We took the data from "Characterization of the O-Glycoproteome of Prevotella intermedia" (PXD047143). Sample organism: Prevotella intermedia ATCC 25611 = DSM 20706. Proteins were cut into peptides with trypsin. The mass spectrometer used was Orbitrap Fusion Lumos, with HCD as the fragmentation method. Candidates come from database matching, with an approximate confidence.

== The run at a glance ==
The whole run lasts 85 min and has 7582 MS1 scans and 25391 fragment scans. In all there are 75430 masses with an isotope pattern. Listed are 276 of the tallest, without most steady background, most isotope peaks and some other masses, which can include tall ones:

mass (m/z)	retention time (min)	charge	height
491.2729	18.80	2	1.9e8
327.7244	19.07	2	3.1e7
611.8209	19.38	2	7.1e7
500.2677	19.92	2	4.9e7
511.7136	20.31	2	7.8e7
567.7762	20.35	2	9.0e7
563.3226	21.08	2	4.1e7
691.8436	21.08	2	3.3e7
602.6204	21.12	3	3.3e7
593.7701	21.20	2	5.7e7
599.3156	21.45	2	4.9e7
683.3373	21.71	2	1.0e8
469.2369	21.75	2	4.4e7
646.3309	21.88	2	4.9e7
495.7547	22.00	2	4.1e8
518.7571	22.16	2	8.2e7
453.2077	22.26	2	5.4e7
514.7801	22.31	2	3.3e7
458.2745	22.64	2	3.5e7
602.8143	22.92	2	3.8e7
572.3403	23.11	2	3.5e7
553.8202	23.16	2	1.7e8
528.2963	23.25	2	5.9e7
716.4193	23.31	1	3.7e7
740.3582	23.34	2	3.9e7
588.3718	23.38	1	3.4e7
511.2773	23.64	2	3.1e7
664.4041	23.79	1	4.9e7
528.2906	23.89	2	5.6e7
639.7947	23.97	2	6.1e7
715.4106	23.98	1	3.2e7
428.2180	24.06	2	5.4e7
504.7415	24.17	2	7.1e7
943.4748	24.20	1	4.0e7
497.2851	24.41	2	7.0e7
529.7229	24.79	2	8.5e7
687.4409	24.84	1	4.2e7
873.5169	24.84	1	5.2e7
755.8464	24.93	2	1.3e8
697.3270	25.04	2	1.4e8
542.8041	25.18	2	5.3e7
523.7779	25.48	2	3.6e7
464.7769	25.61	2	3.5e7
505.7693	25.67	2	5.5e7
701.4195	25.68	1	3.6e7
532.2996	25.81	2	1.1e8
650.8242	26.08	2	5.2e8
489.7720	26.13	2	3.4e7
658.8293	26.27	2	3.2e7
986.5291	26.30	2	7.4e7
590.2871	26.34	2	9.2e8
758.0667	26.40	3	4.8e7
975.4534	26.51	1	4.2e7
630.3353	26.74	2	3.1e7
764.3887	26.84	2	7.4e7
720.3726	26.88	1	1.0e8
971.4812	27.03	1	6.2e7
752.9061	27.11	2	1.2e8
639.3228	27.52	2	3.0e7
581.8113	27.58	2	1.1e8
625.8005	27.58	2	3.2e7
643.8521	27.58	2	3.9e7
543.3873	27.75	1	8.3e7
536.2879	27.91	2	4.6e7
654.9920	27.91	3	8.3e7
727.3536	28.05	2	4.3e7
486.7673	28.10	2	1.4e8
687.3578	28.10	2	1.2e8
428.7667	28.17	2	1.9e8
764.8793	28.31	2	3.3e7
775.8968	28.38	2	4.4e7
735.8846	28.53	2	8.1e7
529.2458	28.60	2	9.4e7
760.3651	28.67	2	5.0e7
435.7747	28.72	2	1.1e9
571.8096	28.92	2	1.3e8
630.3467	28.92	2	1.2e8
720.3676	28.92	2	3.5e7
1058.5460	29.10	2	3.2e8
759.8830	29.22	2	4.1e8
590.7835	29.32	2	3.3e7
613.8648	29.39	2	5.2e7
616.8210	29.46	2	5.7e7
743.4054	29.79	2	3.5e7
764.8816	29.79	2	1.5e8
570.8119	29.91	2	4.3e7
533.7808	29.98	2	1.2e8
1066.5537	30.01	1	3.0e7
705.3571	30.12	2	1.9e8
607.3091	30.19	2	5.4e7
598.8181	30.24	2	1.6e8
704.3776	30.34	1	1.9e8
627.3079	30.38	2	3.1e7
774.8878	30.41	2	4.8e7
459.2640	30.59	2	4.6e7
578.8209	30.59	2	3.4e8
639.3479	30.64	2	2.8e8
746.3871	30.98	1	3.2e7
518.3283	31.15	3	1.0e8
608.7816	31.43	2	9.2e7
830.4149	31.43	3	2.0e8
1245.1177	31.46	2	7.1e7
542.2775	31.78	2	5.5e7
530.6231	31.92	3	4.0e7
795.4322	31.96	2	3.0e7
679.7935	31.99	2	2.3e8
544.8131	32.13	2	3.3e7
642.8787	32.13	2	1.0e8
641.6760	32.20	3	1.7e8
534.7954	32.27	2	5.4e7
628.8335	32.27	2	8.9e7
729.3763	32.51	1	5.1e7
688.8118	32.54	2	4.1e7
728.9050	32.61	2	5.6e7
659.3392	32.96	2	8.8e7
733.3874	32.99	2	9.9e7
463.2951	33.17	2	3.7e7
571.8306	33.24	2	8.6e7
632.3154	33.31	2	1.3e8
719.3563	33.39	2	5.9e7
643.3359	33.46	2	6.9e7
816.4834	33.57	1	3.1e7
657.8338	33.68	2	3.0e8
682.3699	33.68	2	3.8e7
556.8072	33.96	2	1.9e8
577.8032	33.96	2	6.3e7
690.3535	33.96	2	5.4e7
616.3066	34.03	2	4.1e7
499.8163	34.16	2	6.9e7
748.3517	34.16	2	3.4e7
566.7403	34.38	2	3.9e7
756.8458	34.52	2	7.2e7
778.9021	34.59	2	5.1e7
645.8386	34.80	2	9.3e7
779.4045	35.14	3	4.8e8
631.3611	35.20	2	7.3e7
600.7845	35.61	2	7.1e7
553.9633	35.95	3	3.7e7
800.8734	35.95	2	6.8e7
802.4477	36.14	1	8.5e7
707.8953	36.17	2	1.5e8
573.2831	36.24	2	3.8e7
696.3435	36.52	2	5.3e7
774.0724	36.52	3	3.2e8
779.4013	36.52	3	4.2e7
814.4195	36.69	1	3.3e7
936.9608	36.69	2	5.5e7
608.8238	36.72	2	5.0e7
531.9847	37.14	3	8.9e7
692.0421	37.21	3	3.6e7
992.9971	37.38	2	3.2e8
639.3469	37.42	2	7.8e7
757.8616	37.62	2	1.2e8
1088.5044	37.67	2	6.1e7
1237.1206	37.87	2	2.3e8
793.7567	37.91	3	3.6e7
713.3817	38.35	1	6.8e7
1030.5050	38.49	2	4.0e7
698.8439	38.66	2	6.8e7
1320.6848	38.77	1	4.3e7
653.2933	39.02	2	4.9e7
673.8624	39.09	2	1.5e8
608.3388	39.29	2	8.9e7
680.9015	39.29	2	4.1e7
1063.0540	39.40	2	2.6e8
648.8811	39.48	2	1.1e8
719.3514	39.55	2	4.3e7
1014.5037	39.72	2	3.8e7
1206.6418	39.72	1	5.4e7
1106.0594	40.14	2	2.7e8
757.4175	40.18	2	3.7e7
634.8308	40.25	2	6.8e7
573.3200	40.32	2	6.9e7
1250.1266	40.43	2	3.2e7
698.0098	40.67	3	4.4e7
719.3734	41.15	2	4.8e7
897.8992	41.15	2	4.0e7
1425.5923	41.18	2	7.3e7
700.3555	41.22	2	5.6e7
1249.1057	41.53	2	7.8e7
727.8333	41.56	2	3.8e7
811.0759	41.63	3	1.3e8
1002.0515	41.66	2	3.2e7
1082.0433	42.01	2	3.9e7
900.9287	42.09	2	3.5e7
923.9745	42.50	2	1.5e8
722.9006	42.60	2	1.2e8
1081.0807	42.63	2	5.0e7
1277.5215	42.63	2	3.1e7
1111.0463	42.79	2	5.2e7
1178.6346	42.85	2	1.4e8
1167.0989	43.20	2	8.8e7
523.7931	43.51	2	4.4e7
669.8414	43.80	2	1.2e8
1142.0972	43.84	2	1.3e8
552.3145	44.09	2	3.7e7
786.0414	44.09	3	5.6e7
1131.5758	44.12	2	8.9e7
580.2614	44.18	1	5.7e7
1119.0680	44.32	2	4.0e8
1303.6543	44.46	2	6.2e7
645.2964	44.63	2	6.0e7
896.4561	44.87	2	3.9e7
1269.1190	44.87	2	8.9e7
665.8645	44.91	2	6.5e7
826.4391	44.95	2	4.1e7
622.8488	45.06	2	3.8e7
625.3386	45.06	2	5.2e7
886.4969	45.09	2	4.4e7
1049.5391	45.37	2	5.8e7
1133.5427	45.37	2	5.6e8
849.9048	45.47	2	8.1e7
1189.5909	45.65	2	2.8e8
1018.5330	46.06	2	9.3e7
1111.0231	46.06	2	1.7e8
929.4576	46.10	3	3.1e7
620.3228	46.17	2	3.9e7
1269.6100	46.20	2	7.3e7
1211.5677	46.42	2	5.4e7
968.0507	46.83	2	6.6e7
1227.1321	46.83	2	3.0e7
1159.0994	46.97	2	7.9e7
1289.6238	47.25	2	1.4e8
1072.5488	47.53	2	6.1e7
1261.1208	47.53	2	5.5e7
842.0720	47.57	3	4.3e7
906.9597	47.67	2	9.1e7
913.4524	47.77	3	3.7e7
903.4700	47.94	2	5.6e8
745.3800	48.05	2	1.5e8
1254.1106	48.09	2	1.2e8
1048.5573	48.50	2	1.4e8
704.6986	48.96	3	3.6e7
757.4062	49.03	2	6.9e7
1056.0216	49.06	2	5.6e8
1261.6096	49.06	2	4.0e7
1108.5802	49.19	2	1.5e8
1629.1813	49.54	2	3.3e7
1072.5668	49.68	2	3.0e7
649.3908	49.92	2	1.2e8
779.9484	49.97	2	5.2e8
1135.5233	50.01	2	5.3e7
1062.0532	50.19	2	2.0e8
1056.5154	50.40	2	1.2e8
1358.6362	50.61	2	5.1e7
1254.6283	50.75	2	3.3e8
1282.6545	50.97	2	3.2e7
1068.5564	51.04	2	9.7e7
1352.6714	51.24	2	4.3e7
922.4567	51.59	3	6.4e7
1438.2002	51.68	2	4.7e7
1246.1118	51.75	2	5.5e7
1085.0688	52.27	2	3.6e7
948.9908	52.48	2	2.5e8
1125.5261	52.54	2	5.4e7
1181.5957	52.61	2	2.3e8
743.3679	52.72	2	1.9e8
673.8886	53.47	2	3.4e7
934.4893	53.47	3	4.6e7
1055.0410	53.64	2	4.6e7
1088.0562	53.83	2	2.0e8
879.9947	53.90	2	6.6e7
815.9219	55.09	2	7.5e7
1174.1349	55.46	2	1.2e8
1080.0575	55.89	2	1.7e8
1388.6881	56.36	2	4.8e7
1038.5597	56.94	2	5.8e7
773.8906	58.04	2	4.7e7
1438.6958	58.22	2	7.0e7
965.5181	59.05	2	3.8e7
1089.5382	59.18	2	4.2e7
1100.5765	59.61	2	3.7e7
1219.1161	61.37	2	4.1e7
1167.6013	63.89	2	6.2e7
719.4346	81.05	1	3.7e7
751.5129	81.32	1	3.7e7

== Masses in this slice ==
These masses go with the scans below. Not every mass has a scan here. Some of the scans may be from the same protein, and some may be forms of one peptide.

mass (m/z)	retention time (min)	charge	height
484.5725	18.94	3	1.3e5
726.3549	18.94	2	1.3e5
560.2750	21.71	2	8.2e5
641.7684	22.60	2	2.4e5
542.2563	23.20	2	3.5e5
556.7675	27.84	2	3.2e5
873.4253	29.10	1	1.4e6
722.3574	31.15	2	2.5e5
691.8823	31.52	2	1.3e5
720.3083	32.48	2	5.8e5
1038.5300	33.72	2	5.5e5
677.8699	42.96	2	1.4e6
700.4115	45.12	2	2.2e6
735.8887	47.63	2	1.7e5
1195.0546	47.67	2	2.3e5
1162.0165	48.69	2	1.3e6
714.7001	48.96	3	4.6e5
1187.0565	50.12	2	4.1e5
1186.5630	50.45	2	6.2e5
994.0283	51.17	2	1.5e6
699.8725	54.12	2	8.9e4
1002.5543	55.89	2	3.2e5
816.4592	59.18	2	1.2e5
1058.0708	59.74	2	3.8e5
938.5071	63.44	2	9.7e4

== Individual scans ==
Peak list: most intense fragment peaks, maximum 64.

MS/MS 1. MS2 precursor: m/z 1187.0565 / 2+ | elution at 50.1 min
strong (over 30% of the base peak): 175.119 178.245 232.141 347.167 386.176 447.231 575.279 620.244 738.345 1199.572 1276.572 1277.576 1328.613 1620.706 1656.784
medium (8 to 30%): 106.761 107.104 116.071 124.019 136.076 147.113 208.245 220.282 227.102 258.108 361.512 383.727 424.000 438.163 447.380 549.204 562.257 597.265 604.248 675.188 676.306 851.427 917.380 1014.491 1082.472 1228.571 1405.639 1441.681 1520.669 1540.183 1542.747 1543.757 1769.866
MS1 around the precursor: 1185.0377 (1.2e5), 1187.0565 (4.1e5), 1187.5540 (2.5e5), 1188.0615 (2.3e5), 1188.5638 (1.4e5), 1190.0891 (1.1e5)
Call: GAEMSQLNTIENAYLYVEN(deam)GR 99%
Protein: Imidazolonepropionase (hutI, A0A2D3L8A2)
Annotated peaks: 232.141 (y2), 1328.613 (y11), 738.345 (y6), 575.279 (y5), 347.167 (y3), 1656.784 (y14), 175.119 (y1), 1199.572 (y10), 1543.757 (y13 13C), 258.108 (b3), 1769.866 (y15), 851.427 (y7), 1542.747 (y13), 1014.491 (y8), 136.076 (imm Y)

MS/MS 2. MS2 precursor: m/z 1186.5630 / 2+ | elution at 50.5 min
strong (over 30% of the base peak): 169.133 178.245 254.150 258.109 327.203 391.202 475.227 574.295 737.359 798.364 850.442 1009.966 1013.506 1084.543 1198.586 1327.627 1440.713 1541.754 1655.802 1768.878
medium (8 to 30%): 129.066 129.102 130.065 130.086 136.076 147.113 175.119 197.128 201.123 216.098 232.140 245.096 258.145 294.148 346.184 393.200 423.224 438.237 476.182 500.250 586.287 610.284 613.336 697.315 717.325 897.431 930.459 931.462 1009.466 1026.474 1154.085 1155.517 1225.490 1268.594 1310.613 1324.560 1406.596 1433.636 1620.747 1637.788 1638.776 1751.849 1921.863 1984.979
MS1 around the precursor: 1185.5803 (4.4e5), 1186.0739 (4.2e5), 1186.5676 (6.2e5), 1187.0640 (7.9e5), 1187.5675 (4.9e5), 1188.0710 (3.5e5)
Compared with scan 1, this peptide measures about 0.99 Da lighter. Shared peaks include scan 1's b3, y1 and y2. Shifted by that mass: scan 1's y3 to 346.184, y5 to 574.295, y6 to 737.359, y7 to 850.442, y8 to 1013.506.
Call: GAEMSQLNTIENAYLYVENGR 99%
Protein: Imidazolonepropionase (hutI, A0A2D3L8A2)
Annotated peaks: 1327.627 (y11), 1655.802 (y14), 737.359 (y6), 574.295 (y5), 1440.713 (y12), 1013.506 (y8), 1541.754 (y13), 475.227 (y4), 850.442 (y7), 1198.586 (y10), 258.109 (b3), 1768.878 (y15), 1084.543 (y9), 717.325 (b7), 346.184 (y3), 216.098 (int. SQ), 1638.776 (y14-NH3), 476.182 (b5), 232.140 (y2), 129.066 (b2), 136.076 (imm Y), 175.119 (y1), 1751.849 (y15-NH3), 1310.613 (y11-NH3), 1637.788 (y14-H2O)

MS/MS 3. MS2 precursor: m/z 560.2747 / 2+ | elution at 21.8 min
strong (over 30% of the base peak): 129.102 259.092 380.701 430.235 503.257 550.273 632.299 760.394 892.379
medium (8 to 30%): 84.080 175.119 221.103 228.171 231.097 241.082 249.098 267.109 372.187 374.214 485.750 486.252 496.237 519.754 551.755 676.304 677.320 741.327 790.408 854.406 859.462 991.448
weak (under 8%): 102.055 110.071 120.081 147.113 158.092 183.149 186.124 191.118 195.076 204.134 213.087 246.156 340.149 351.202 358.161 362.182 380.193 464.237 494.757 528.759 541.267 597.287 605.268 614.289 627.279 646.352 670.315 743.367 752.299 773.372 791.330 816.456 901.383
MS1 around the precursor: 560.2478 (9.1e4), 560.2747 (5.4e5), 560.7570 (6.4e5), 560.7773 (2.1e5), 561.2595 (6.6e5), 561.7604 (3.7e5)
Call: KVTDGEWER 90%
Protein: RNA polymerase sigma-54 factor (rpoN, A0A2G8IA13)
Annotated peaks: 892.379 (y7), 175.119 (y1), 228.171 (b2), 84.080 (imm K-NH3), 676.304 (y5), 991.448 (y8), 102.055 (imm E), 791.330 (y6), 158.092 (y1-NH3)
Another precursor seems to contribute: EHLNEM(ox)FGK, charge 2, m/z 560.76; its peaks: 147.113 (y1), 204.134 (y2), 267.109 (b2), 351.202 (y3), 380.193 (b3), 627.279 (y5), 741.327 (y6), 854.406 (y7)

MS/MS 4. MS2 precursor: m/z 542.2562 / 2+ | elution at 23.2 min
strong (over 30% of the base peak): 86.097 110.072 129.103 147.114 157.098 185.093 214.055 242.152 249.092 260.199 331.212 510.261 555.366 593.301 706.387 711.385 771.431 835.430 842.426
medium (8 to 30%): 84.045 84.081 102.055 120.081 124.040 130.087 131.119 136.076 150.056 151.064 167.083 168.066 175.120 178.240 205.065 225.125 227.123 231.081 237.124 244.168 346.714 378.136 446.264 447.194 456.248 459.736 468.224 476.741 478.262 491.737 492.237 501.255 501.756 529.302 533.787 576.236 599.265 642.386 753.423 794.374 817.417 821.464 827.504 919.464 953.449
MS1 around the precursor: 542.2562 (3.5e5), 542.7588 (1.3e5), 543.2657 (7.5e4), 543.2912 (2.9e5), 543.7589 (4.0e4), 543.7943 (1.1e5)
Call: TM(ox)EIM(ox)GEIK 99%
Protein: DNA primase (dnaG, A0AAD1BIS9)
Annotated peaks: 835.430 (y7), 86.097 (imm L/I), 147.114 (y1), 771.431 (y7-CH4SO), 129.103 (y1-H2O), 185.093 (b2-CH4SO), 249.092 (b2), 706.387 (y6), 260.199 (y2), 593.301 (y5), 510.261 (p-CH4SO++), 130.087 (y1-NH3), 446.264 (y4), 84.081 (imm K-NH3), 459.736 (y8-CH4SO++), 529.302 (y5-CH4SO), 378.136 (b3), 642.386 (y6-CH4SO), 817.417 (y7-H2O), 492.237 (y8++ 13C), 491.737 (y8++), 447.194 (int. EIM(ox)G), 102.055 (imm E), 84.045 (imm E-H2O), 231.081 (b2-H2O)

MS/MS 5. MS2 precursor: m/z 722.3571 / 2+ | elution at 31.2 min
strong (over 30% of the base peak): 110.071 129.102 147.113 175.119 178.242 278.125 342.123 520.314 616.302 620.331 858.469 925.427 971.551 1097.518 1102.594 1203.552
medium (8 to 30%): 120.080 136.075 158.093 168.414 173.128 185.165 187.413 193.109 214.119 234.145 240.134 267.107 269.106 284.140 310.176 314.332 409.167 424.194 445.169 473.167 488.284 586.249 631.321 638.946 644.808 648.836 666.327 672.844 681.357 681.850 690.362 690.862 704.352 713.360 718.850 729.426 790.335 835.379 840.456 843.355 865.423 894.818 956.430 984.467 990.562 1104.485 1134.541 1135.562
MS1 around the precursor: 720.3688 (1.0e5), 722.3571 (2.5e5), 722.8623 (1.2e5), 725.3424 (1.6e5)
Call: M(ox)GHMIEQIALER 99%
Protein: 4-hydroxy-tetrahydrodipicolinate reductase (dapB, A0A2D3L6X0)
Annotated peaks: 1102.594 (y9), 971.551 (y8), 858.469 (y7), 110.071 (imm H), 620.331 (y10++), 342.123 (b3), 175.119 (y1), 278.125 (b3-CH4SO), 473.167 (b4), 713.360 (p-H2O++), 729.426 (y6), 488.284 (y4), 956.430 (b8), 843.355 (b7), 690.862 (p-CH4SO++ 13C), 690.362 (p-CH4SO++), 409.167 (b4-CH4SO), 445.169 (a4), 840.456 (y7-H2O), 648.836 (y11++), 586.249 (b5), 158.093 (y1-NH3)

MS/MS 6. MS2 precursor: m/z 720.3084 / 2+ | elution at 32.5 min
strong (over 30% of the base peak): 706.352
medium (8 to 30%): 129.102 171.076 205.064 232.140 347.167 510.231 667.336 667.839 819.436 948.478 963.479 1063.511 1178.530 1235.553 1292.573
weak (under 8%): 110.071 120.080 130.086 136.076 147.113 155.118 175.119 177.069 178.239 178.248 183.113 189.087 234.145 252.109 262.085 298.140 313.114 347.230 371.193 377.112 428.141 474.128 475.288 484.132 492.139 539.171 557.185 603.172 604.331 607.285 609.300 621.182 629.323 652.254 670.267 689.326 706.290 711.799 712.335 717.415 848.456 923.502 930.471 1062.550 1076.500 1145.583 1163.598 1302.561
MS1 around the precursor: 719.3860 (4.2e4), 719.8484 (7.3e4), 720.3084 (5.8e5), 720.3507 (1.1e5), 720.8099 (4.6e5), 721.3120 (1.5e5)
Call: M(ox)GGDDELPVYDGR 99%
Protein: RNA polymerase sigma-54 factor (rpoN, A0A2G8IA13)
Annotated peaks: 706.352 (y6), 232.140 (y2), 819.436 (y7), 948.478 (y8), 205.064 (b2), 510.231 (y4), 347.167 (y3), 1235.553 (y11), 1063.511 (y9), 1292.573 (y12), 1178.530 (y10), 670.267 (b7-CH4SO), 492.139 (b5), 377.112 (b4), 621.182 (b6), 603.172 (b6-H2O), 557.185 (b6-CH4SO), 175.119 (y1), 313.114 (b4-CH4SO), 177.069 (a2), 428.141 (b5-CH4SO), 609.300 (y5), 930.471 (y8-H2O), 474.128 (b5-H2O), 262.085 (b3), 136.076 (imm Y), 689.326 (y6-NH3), 711.799 (p-NH3++)

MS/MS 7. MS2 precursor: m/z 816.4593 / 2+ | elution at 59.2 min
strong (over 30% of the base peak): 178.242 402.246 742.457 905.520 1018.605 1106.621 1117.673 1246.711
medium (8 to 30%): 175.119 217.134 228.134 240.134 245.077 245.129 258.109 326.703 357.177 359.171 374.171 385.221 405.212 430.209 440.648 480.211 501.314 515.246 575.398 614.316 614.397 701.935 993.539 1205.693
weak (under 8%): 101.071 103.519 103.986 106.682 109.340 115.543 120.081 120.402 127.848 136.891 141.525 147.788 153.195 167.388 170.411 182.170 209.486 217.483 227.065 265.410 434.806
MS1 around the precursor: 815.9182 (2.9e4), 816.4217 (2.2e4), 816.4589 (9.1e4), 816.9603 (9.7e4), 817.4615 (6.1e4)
Call: GTVQEVIYQLVGGLR 99%
Protein: Inosine-5'-monophosphate dehydrogenase (guaB, A0A0S3ULB8)
Annotated peaks: 1018.605 (y9), 905.520 (y8), 1117.673 (y10), 402.246 (y4), 742.457 (y7), 1246.711 (y11), 240.134 (b3-H2O), 357.177 (int. VQE), 228.134 (int. VQ), 614.397 (y6), 258.109 (int. QE), 614.316 (b6), 175.119 (y1), 405.212 (int. IYQ), 385.221 (y4-NH3), 501.314 (y5), 515.246 (b5), 101.071 (imm Q)

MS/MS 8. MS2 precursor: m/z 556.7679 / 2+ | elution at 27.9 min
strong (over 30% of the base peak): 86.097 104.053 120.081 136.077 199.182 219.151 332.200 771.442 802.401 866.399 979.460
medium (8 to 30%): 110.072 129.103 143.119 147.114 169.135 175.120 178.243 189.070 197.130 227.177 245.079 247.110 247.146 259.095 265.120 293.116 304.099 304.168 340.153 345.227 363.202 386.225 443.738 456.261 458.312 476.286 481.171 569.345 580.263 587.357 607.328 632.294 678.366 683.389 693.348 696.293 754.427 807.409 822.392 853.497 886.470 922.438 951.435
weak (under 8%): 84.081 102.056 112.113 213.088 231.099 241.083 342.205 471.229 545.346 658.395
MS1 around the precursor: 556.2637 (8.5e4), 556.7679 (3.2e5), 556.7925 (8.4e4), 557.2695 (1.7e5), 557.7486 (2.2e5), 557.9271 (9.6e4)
Call: FVGIGTM(ox)DEK 90%
Protein: NADH dehydrogenase (Ubiquinone) chain D (CTI18_11010, A0A0T7APS9)
Annotated peaks: 219.151 (a2), 866.399 (y8), 86.097 (imm L/I), 120.081 (imm F), 104.053 (imm M), 802.401 (y8-CH4SO), 696.293 (y6), 456.261 (b5-H2O), 247.146 (b2), 304.168 (b3), 129.103 (y1-H2O), 632.294 (y6-CH4SO), 147.114 (y1), 102.056 (imm E), 84.081 (imm K-NH3)
Another precursor seems to contribute: MGDEAMLSTR, charge 2, m/z 555.75; its peaks: 175.120 (y1), 189.070 (b2), 304.099 (b3), 363.202 (y3), 476.286 (y4), 607.328 (y5), 678.366 (y6), 807.409 (y7), 922.438 (y8), 979.460 (y9)

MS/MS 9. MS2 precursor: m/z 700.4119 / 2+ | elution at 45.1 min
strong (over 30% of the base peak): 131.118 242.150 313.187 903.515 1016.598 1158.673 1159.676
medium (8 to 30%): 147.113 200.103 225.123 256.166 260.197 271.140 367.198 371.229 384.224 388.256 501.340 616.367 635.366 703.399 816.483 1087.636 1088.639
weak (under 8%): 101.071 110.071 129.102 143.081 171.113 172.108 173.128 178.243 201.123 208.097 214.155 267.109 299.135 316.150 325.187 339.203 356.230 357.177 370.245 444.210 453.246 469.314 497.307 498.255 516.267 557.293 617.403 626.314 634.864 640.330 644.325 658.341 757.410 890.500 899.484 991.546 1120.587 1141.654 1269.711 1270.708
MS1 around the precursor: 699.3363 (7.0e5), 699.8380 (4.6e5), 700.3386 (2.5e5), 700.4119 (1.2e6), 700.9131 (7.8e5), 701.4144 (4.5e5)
Call: IQAALSLSDLQIK 99%
Protein: RNA polymerase sigma-54 factor (rpoN, A0A2G8IA13)
Annotated peaks: 242.150 (b2), 1159.676 (y11 13C), 1158.673 (y11), 903.515 (y8), 313.187 (b3), 1016.598 (y9), 1088.639 (y10 13C), 384.224 (b4), 703.399 (y6), 225.123 (b2-NH3), 1087.636 (y10), 501.340 (y4), 816.483 (y7), 271.140 (int. QAA), 147.113 (y1), 388.256 (y3), 616.367 (y5), 635.366 (y12-H2O++ 13C), 367.198 (b4-NH3), 200.103 (int. QA), 260.197 (y2), 371.229 (y3-NH3), 256.166 (int. AAL), 214.155 (a2), 444.210 (int. SDLQ), 634.864 (y12-H2O++), 1270.708 (y12-NH3 13C), 129.102 (y1-H2O), 370.245 (y3-H2O), 899.484 (b9), 356.230 (a4), 316.150 (int. LSD), 173.128 (int. LS-CO), 469.314 (a5), 1141.654 (y11-NH3), 1269.711 (y12-NH3), 201.123 (int. LS), 497.307 (b5), 101.071 (imm Q), 357.177 (int. DLQ), 143.081 (int. AA), 172.108 (int. QA-CO)

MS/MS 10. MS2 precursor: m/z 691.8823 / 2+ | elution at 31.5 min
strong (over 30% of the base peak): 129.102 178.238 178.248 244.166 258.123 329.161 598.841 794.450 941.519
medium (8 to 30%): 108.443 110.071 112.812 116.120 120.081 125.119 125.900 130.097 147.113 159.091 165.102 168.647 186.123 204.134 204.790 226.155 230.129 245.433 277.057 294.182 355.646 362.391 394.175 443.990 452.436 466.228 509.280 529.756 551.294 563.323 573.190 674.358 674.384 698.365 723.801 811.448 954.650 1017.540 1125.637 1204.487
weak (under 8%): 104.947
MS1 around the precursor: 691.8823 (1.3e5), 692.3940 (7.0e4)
Call: WAALFHDIGKPK 99%
Protein: tRNA nucleotidyltransferase (CTI16_02270, A0A0T7AN95)
Annotated peaks: 244.166 (y2), 329.161 (b3), 598.841 (y11++), 794.450 (y7), 129.102 (y1-H2O), 258.123 (b2), 941.519 (y8), 120.081 (imm F), 1125.637 (y10), 147.113 (y1), 563.323 (y10++), 226.155 (y2-H2O), 159.091 (imm W), 230.129 (a2), 110.071 (imm H)

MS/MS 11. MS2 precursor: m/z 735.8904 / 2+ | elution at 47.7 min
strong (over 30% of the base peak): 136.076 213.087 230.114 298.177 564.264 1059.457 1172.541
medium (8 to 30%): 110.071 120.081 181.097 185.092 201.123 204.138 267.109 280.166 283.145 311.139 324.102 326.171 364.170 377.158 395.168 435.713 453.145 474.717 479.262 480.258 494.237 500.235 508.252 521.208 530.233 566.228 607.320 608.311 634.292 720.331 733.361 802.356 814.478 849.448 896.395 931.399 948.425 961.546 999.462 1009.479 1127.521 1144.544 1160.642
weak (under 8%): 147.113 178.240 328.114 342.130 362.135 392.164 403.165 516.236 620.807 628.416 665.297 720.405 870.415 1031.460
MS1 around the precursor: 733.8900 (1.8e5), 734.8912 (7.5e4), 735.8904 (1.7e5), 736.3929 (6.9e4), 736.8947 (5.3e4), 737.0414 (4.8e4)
Call: FYAQFADVAVLAR 90%
Protein: Collagenase-like protease (CTM46_01955, A0A2D3LIF6)
Annotated peaks: 136.076 (imm Y), 961.546 (y9), 283.145 (a2), 1160.642 (y11), 814.478 (y8), 311.139 (b2), 364.170 (b3-H2O), 120.081 (imm F), 628.416 (y6)

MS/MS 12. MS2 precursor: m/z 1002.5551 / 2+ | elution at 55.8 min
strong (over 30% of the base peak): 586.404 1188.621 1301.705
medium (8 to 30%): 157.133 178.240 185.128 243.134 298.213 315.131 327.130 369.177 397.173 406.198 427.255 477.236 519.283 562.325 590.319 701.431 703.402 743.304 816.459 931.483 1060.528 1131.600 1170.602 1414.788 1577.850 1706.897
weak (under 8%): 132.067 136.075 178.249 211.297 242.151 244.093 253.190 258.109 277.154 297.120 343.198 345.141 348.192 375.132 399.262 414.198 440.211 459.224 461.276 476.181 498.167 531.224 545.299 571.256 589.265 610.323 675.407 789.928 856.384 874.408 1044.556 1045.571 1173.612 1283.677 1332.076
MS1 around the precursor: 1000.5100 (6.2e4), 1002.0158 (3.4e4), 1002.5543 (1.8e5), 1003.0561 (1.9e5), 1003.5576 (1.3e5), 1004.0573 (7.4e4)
Call: AILEYLIGSLDDDGLLRK 99%
Protein: RNA polymerase sigma-54 factor (rpoN, A0A2G8IA13)
Annotated peaks: 1188.621 (y11), 1301.705 (y12), 586.404 (y5), 590.319 (b5), 1414.788 (y13), 185.128 (b2), 427.255 (b4), 406.198 (int. LEY), 1131.600 (y10), 701.431 (y6), 1577.850 (y14), 816.459 (y7), 243.134 (int. LE), 703.402 (b6), 562.325 (a5), 298.213 (b3), 1706.897 (y15), 157.133 (a2), 519.283 (int. ILEY), 931.483 (y8), 1170.602 (y11-H2O), 675.407 (a6), 399.262 (a4), 136.075 (imm Y), 277.154 (int. YL)

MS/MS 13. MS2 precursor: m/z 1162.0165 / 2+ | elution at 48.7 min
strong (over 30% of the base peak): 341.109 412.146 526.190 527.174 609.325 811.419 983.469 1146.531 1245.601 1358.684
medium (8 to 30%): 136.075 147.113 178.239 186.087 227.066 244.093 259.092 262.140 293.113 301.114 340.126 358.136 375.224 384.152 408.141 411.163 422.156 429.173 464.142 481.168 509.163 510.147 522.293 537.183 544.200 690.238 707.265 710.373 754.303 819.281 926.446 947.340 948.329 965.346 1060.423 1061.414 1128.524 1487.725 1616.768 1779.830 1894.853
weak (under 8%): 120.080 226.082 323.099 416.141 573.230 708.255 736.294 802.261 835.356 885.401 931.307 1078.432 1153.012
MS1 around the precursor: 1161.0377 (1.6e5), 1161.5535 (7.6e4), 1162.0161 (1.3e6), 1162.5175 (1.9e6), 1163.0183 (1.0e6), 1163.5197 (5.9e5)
Call: QDNADYEEIVYGDTTSFIDK 99%
Protein: RNA polymerase sigma-54 factor (rpoN, A0A2G8IA13)
Annotated peaks: 1146.531 (y10), 1245.601 (y11), 983.469 (y9), 527.174 (b5-NH3), 341.109 (b3-NH3), 412.146 (b4-NH3), 811.419 (y7), 526.190 (b5-H2O), 1358.684 (y12), 609.325 (y5), 262.140 (y2), 1616.768 (y14), 375.224 (y3), 690.238 (b6-NH3), 522.293 (y4), 358.136 (b3), 1487.725 (y13), 710.373 (y6), 819.281 (b7-NH3), 244.093 (b2), 544.200 (b5), 947.340 (b8-H2O), 422.156 (int. YEE), 948.329 (b8-NH3), 411.163 (b4-H2O), 136.075 (imm Y), 293.113 (int. YE), 340.126 (b3-H2O), 1779.830 (y15), 1061.414 (b9-NH3), 429.173 (b4), 147.113 (y1), 259.092 (int. EE), 227.066 (b2-NH3), 926.446 (y8), 537.183 (int. DYEE), 301.114 (int. DNA), 1894.853 (y16), 186.087 (int. NA), 965.346 (b8), 707.265 (b6), 408.141 (int. DYE), 1060.423 (b9-H2O), 1128.524 (y10-H2O), 1153.012 (p-H2O++), 416.141 (int. DNAD), 226.082 (b2-H2O), 1078.432 (b9), 120.080 (imm F)

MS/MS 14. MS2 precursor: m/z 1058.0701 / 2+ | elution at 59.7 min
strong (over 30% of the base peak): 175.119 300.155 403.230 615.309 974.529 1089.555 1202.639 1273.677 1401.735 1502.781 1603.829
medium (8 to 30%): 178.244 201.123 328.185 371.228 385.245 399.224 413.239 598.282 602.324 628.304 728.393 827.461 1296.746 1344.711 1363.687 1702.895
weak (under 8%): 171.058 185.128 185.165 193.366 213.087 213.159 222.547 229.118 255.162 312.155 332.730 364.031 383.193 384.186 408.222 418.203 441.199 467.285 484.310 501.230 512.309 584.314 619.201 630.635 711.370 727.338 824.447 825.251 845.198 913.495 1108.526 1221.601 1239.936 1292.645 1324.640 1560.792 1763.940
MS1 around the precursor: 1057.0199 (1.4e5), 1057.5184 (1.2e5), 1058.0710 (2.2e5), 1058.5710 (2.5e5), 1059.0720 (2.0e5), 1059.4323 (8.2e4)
Call: IADLVTTGAALDFVIPDIDR 99%
Protein: NADH dehydrogenase (Ubiquinone) chain D (CTI18_11010, A0A0T7APS9)
Annotated peaks: 615.309 (y5), 300.155 (b3), 1603.829 (y15), 974.529 (y8), 1401.735 (y13), 1502.781 (y14), 403.230 (y3), 1273.677 (y11), 175.119 (y1), 1089.555 (y9), 1202.639 (y10), 728.393 (y6), 399.224 (int. ADLV), 385.245 (a4), 1344.711 (y12), 413.239 (b4), 598.282 (y5-NH3), 1702.895 (y16), 827.461 (y7), 201.123 (int. VT), 328.185 (int. DLV), 229.118 (int. DL), 512.309 (b5), 213.159 (int. LV), 484.310 (a5), 185.128 (b2), 711.370 (y6-NH3), 185.165 (int. LV-CO), 441.199 (int. PDID), 824.447 (b9-H2O), 913.495 (b10), 213.087 (int. PD), 501.230 (y4-NH3)

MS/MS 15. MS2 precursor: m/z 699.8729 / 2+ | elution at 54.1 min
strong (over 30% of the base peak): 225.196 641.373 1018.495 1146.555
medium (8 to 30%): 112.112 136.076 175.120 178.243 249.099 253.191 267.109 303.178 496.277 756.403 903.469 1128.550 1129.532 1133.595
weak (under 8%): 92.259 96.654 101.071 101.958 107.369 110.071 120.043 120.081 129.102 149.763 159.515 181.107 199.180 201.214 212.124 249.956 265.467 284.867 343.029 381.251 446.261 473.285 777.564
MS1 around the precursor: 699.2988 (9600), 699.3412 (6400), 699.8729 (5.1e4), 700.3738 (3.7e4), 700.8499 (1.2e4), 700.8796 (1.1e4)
Call: (+26)-LLQDFDPAGIGAR 70%
Protein: RNA polymerase sigma-54 factor (rpoN, A0A2G8IA13), if the peptide is right
Annotated peaks: 641.373 (y7), 225.196 (a2), 1146.555 (y11), 1018.495 (y10), 112.112 (a1), 253.191 (b2), 903.469 (y9), 756.403 (y8), 1129.532 (y11-NH3), 1128.550 (y11-H2O), 303.178 (y3), 496.277 (b4), 175.120 (y1), 120.081 (imm F), 381.251 (b3), 473.285 (y5), 101.071 (imm Q)

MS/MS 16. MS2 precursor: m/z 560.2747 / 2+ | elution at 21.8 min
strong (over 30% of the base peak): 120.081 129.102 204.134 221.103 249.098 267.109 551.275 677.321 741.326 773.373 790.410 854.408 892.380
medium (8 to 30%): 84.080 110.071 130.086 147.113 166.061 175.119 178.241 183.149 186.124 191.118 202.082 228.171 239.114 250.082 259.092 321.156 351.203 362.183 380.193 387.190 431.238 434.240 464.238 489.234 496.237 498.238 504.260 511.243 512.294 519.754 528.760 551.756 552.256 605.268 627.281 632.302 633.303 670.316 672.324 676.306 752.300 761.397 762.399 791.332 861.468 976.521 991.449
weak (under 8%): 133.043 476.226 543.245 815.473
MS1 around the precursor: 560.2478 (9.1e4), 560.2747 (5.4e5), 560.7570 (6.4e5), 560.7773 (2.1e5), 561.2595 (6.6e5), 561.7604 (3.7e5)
The same precursor as scan 3 and at about the same time. Recurring here: scan 3's b2, y1, y5, y6, y7 and y8.
Call: KVTDGEWER 99%
Protein: RNA polymerase sigma-54 factor (rpoN, A0A2G8IA13)
Annotated peaks: 892.380 (y7), 551.275 (p-H2O++), 552.256 (p-NH3++ 13C), 551.756 (p-NH3++), 991.449 (y8), 84.080 (imm K-NH3), 676.306 (y5), 175.119 (y1), 228.171 (b2), 791.332 (y6)
Another precursor seems to contribute: EHLNEM(ox)FGK, charge 2, m/z 560.76; its peaks: 147.113 (y1), 204.134 (y2), 267.109 (b2), 351.203 (y3), 380.193 (b3), 498.238 (y4), 627.281 (y5), 741.326 (y6), 854.408 (y7)

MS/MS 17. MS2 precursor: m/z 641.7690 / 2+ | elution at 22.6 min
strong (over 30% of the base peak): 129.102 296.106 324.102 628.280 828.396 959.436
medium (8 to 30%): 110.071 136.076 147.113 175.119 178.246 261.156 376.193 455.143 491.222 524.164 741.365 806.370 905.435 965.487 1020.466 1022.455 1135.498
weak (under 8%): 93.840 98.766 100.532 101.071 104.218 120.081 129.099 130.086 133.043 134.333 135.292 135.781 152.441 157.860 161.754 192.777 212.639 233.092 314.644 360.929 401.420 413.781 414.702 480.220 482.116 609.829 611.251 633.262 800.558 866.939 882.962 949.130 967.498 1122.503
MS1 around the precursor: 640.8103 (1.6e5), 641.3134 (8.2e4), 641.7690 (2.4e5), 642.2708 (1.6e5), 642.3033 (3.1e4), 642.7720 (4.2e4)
Call: C(cam)YMSLHDSNR 99%
Protein: Collagenase-like protease (CTM46_01955, A0A2D3LIF6)
Annotated peaks: 296.106 (a2), 828.396 (y7), 959.436 (y8), 628.280 (y5), 324.102 (b2), 491.222 (y4), 741.365 (y6), 376.193 (y3), 455.143 (b3), 524.164 (b4-H2O), 175.119 (y1), 136.076 (imm Y), 110.071 (imm H), 480.220 (y8++), 1122.503 (y9), 414.702 (y7++), 611.251 (y5-NH3), 133.043 (a1), 633.262 (p-NH3++), 314.644 (y5++)

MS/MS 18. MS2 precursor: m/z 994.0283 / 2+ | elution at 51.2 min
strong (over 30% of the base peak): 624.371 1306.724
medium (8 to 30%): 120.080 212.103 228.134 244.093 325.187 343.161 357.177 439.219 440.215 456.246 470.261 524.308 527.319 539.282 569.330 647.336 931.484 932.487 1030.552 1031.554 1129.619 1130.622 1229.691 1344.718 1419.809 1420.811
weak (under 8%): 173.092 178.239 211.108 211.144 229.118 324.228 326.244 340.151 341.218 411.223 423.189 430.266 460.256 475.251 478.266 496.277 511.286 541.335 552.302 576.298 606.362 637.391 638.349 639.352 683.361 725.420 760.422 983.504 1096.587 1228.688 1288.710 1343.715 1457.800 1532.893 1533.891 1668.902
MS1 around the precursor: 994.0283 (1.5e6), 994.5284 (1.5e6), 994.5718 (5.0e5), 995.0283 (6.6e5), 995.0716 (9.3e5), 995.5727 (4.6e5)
Call: TAFPNLDVVVGNIATGEAAK 90%
Protein: Inosine-5'-monophosphate dehydrogenase (guaB, A0A0S3ULB8)
Annotated peaks: 932.487 (y10 13C), 931.484 (y10), 1031.554 (y11 13C), 1030.552 (y11), 120.080 (imm F), 1129.619 (y12), 647.336 (y7), 173.092 (b2), 576.298 (y6), 475.251 (y5), 1343.715 (y14), 1228.688 (y13), 760.422 (y8)
Another precursor seems to contribute: LNEVLLPIIEETPPPSVK, charge 2, m/z 994.57; its peaks: 228.134 (b2), 357.177 (b3), 430.266 (y4), 456.246 (b4), 527.319 (y5), 569.330 (b5), 624.371 (y6), 725.420 (y7), 983.504 (y9), 1096.587 (y10), 1306.724 (y12), 1419.809 (y13), 1532.893 (y14)

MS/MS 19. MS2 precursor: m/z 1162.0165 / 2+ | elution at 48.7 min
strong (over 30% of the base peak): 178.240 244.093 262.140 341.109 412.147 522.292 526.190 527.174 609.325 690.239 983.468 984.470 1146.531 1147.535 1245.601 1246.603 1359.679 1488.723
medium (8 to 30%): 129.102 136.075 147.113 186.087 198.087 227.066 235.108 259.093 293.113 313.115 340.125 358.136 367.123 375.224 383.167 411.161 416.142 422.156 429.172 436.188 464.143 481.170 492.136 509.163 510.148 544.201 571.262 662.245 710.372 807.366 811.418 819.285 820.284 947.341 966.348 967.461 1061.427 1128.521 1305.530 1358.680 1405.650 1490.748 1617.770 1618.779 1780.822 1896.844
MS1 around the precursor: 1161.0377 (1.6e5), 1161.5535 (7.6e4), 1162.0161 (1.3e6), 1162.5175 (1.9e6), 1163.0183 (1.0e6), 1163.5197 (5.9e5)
The same precursor as scan 13 and at about the same time. The peaks in common include scan 13's y4, y5, y6, y7, y9, y10, y11 and y12.
Call: QDNADYEEIVYGDTTSFIDK 99%
Protein: RNA polymerase sigma-54 factor (rpoN, A0A2G8IA13)
Annotated peaks: 1147.535 (y10 13C), 527.174 (b5-NH3), 1246.603 (y11 13C), 1146.531 (y10), 341.109 (b3-NH3), 984.470 (y9 13C), 983.468 (y9), 1245.601 (y11), 412.147 (b4-NH3), 262.140 (y2), 526.190 (b5-H2O), 522.292 (y4), 609.325 (y5), 244.093 (b2), 690.239 (b6-NH3), 293.113 (int. YE), 811.418 (y7), 358.136 (b3), 136.075 (imm Y), 186.087 (int. NA), 375.224 (y3), 227.066 (b2-NH3), 710.372 (y6), 429.172 (b4), 147.113 (y1), 422.156 (int. YEE), 820.284 (b7-NH3 13C), 544.201 (b5), 819.285 (b7-NH3), 129.102 (y1-H2O), 1358.680 (y12), 259.093 (int. EE), 947.341 (b8-H2O), 411.161 (b4-H2O), 340.125 (b3-H2O), 1128.521 (y10-H2O), 416.142 (int. DNAD), 235.108 (int. SF)

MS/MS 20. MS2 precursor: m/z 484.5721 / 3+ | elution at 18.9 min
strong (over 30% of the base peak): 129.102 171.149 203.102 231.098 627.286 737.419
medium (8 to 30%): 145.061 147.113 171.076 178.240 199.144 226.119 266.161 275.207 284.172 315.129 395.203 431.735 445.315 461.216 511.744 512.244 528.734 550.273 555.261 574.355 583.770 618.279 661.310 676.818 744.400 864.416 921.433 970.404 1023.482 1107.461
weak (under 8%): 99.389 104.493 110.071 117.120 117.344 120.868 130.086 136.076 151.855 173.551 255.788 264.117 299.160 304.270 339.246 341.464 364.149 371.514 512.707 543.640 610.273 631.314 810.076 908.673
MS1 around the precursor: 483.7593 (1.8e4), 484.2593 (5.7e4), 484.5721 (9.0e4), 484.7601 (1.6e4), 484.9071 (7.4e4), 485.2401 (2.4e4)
Call: VVSGSTGWQHEHK 99%
Protein: 4-hydroxy-tetrahydrodipicolinate reductase (dapB, A0A2D3L6X0)
Annotated peaks: 171.149 (a2), 627.286 (y11++), 129.102 (y1-H2O), 199.144 (b2), 921.433 (y7), 147.113 (y1), 284.172 (y2), 555.261 (y9++), 618.279 (y11-H2O++), 550.273 (y4), 512.244 (y8++ 13C), 511.744 (y8++), 583.770 (y10++), 661.310 (y5-NH3), 266.161 (y2-H2O), 864.416 (y6), 395.203 (y3-H2O), 145.061 (int. SG), 461.216 (y7++), 676.818 (y12++), 110.071 (imm H), 130.086 (y1-NH3)

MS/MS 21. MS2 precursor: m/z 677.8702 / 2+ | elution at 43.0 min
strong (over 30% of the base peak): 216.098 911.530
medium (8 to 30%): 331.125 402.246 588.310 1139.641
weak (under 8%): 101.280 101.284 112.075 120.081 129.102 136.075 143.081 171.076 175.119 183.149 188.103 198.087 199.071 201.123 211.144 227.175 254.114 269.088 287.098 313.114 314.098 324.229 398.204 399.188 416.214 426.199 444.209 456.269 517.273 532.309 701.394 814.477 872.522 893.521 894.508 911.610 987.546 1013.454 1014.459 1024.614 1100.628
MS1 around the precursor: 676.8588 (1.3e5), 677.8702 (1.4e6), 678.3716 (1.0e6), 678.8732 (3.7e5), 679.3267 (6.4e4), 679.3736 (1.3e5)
Call: NTDIPLIADGGLR 99%
Protein: Inosine-5'-monophosphate dehydrogenase (guaB, A0A0S3ULB8)
Annotated peaks: 911.530 (y9), 216.098 (b2), 331.125 (b3), 402.246 (y4), 1139.641 (y11), 588.310 (y6), 313.114 (b3-H2O), 701.394 (y7), 188.103 (a2), 456.269 (y9++), 1024.614 (y10), 198.087 (b2-H2O), 814.477 (y8), 199.071 (b2-NH3), 416.214 (a4), 211.144 (int. IP), 444.209 (b4), 314.098 (b3-NH3), 175.119 (y1), 517.273 (y5), 183.149 (int. IP-CO), 894.508 (y9-NH3), 227.175 (int. LI), 893.521 (y9-H2O), 324.229 (int. IPL), 426.199 (b4-H2O)

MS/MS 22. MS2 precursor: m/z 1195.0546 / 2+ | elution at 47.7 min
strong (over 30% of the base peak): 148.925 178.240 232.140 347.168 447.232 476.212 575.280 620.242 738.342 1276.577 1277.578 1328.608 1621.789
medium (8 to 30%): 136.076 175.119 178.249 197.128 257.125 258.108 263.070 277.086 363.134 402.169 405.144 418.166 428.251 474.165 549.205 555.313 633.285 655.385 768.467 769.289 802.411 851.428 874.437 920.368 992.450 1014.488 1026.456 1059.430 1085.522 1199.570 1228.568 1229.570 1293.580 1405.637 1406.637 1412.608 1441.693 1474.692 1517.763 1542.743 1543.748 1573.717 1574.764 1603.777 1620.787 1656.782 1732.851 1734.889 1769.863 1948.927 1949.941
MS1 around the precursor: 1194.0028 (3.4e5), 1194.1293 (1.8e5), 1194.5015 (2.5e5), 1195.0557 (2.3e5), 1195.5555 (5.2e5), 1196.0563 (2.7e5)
Compared with scan 1, the neutral mass is about 16.00 Da heavier. Recurring here: that scan's y6, y7, y8, y10, y11, y13, y14 and y15.
Call: GAEM(ox)SQLNTIENAYLYVEN(deam)GR 99%
Protein: Imidazolonepropionase (hutI, A0A2D3L8A2)
Annotated peaks: 232.140 (y2), 1328.608 (y11), 738.342 (y6), 575.280 (y5), 347.168 (y3), 620.242 (b6), 476.212 (y4), 1656.782 (y14), 1014.488 (y8), 1769.863 (y15), 851.428 (y7), 1543.748 (y13 13C), 1542.743 (y13), 1441.693 (y12), 175.119 (y1), 1085.522 (y9), 1199.570 (y10), 258.108 (b3), 277.086 (int. EM(ox)), 363.134 (int. M(ox)SQ), 405.144 (b4), 474.165 (b5-H2O), 136.076 (imm Y)

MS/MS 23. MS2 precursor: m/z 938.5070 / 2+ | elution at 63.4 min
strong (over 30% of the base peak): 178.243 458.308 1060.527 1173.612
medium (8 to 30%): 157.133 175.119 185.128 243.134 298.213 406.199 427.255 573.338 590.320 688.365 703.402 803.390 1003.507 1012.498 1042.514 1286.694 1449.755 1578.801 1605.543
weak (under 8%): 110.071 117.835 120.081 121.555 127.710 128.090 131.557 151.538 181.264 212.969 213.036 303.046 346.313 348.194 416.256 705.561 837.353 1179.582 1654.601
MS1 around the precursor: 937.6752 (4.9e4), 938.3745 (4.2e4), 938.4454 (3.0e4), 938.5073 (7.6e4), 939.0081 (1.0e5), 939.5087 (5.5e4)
Compared with scan 12, this peptide measures about 128.10 Da lighter. Recurring here: that scan's b2, b3, b4, b5 and b6. Shifted by that mass: that scan's y5 to 458.308 (y4 here), y6 to 573.338 (y5 here), y7 to 688.365 (y6 here), y8 to 803.390 (y7 here), y10 to 1003.507 (y9 here).
Call: AILEYLIGSLDDDGLLR 99%
Protein: RNA polymerase sigma-54 factor (rpoN, A0A2G8IA13)
Annotated peaks: 1060.527 (y10), 1173.612 (y11), 458.308 (y4), 1286.694 (y12), 1003.507 (y9), 688.365 (y6), 406.199 (int. LEY), 185.128 (b2), 298.213 (b3), 427.255 (b4), 243.134 (int. LE), 1449.755 (y13), 590.320 (b5), 803.390 (y7), 573.338 (y5), 175.119 (y1), 157.133 (a2), 703.402 (b6), 1578.801 (y14), 1042.514 (y10-H2O)

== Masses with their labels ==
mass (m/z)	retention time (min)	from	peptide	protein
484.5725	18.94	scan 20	VVSGSTGWQHEHK	dapB
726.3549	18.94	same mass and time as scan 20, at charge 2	VVSGSTGWQHEHK	dapB
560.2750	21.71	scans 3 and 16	KVTDGEWER	rpoN
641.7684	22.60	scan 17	C(cam)YMSLHDSNR	Collagenase-like protease (A0A2D3LIF6)
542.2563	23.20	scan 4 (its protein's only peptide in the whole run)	TM(ox)EIM(ox)GEIK	dnaG (rests on one peptide)
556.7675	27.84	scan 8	FVGIGTM(ox)DEK	NADH dehydrogenase (Ubiquinone) chain D (A0A0T7APS9)
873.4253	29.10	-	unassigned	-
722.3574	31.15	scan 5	M(ox)GHMIEQIALER	dapB
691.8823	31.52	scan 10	WAALFHDIGKPK	tRNA nucleotidyltransferase (A0A0T7AN95)
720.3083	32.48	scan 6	M(ox)GGDDELPVYDGR	rpoN
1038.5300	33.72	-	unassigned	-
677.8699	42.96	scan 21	NTDIPLIADGGLR	guaB
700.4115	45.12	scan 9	IQAALSLSDLQIK	rpoN
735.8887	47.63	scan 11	FYAQFADVAVLAR	Collagenase-like protease (A0A2D3LIF6)
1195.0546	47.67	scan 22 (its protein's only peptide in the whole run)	GAEM(ox)SQLNTIENAYLYVEN(deam)GR	hutI (rests on one peptide)
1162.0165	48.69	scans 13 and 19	QDNADYEEIVYGDTTSFIDK	rpoN
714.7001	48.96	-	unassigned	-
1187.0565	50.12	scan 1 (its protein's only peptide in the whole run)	GAEMSQLNTIENAYLYVEN(deam)GR	hutI (rests on one peptide)
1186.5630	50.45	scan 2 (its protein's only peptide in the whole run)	GAEMSQLNTIENAYLYVENGR	hutI (rests on one peptide)
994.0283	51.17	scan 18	TAFPNLDVVVGNIATGEAAK	guaB
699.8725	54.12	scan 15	(+26)-LLQDFDPAGIGAR (uncertain)	rpoN, if the peptide is right
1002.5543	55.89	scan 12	AILEYLIGSLDDDGLLRK	rpoN
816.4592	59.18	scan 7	GTVQEVIYQLVGGLR	guaB
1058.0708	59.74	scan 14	IADLVTTGAALDFVIPDIDR	NADH dehydrogenase (Ubiquinone) chain D (A0A0T7APS9)
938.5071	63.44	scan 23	AILEYLIGSLDDDGLLR	rpoN

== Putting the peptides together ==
- Scans 3, 6, 9, 12, 13, 16, 19 and 23: 6 peptides of RNA polymerase sigma-54 factor (rpoN, A0A2G8IA13). These scans cover residues 94-106, 109-128, 144-161, 214-222 and 249-261 of its 503 residues. Scan 15 may belong here too.
- Scans 5 and 20: 2 peptides of 4-hydroxy-tetrahydrodipicolinate reductase (dapB, A0A2D3L6X0). These scans cover residues 11-22 and 72-84 of its 251 residues.
- Scans 7, 18 and 21: 3 peptides of Inosine-5'-monophosphate dehydrogenase (guaB, A0A0S3ULB8). These scans cover residues 280-299, 344-356 and 442-456 of its 504 residues.
- Scans 8 and 14: 2 peptides of NADH dehydrogenase (Ubiquinone) chain D (CTI18_11010, A0A0T7APS9). These scans cover residues 358-367 and 505-524 of its 524 residues.
- Scans 11 and 17: 2 peptides of Collagenase-like protease (CTM46_01955, A0A2D3LIF6). These scans cover residues 130-142 and 187-196 of its 415 residues.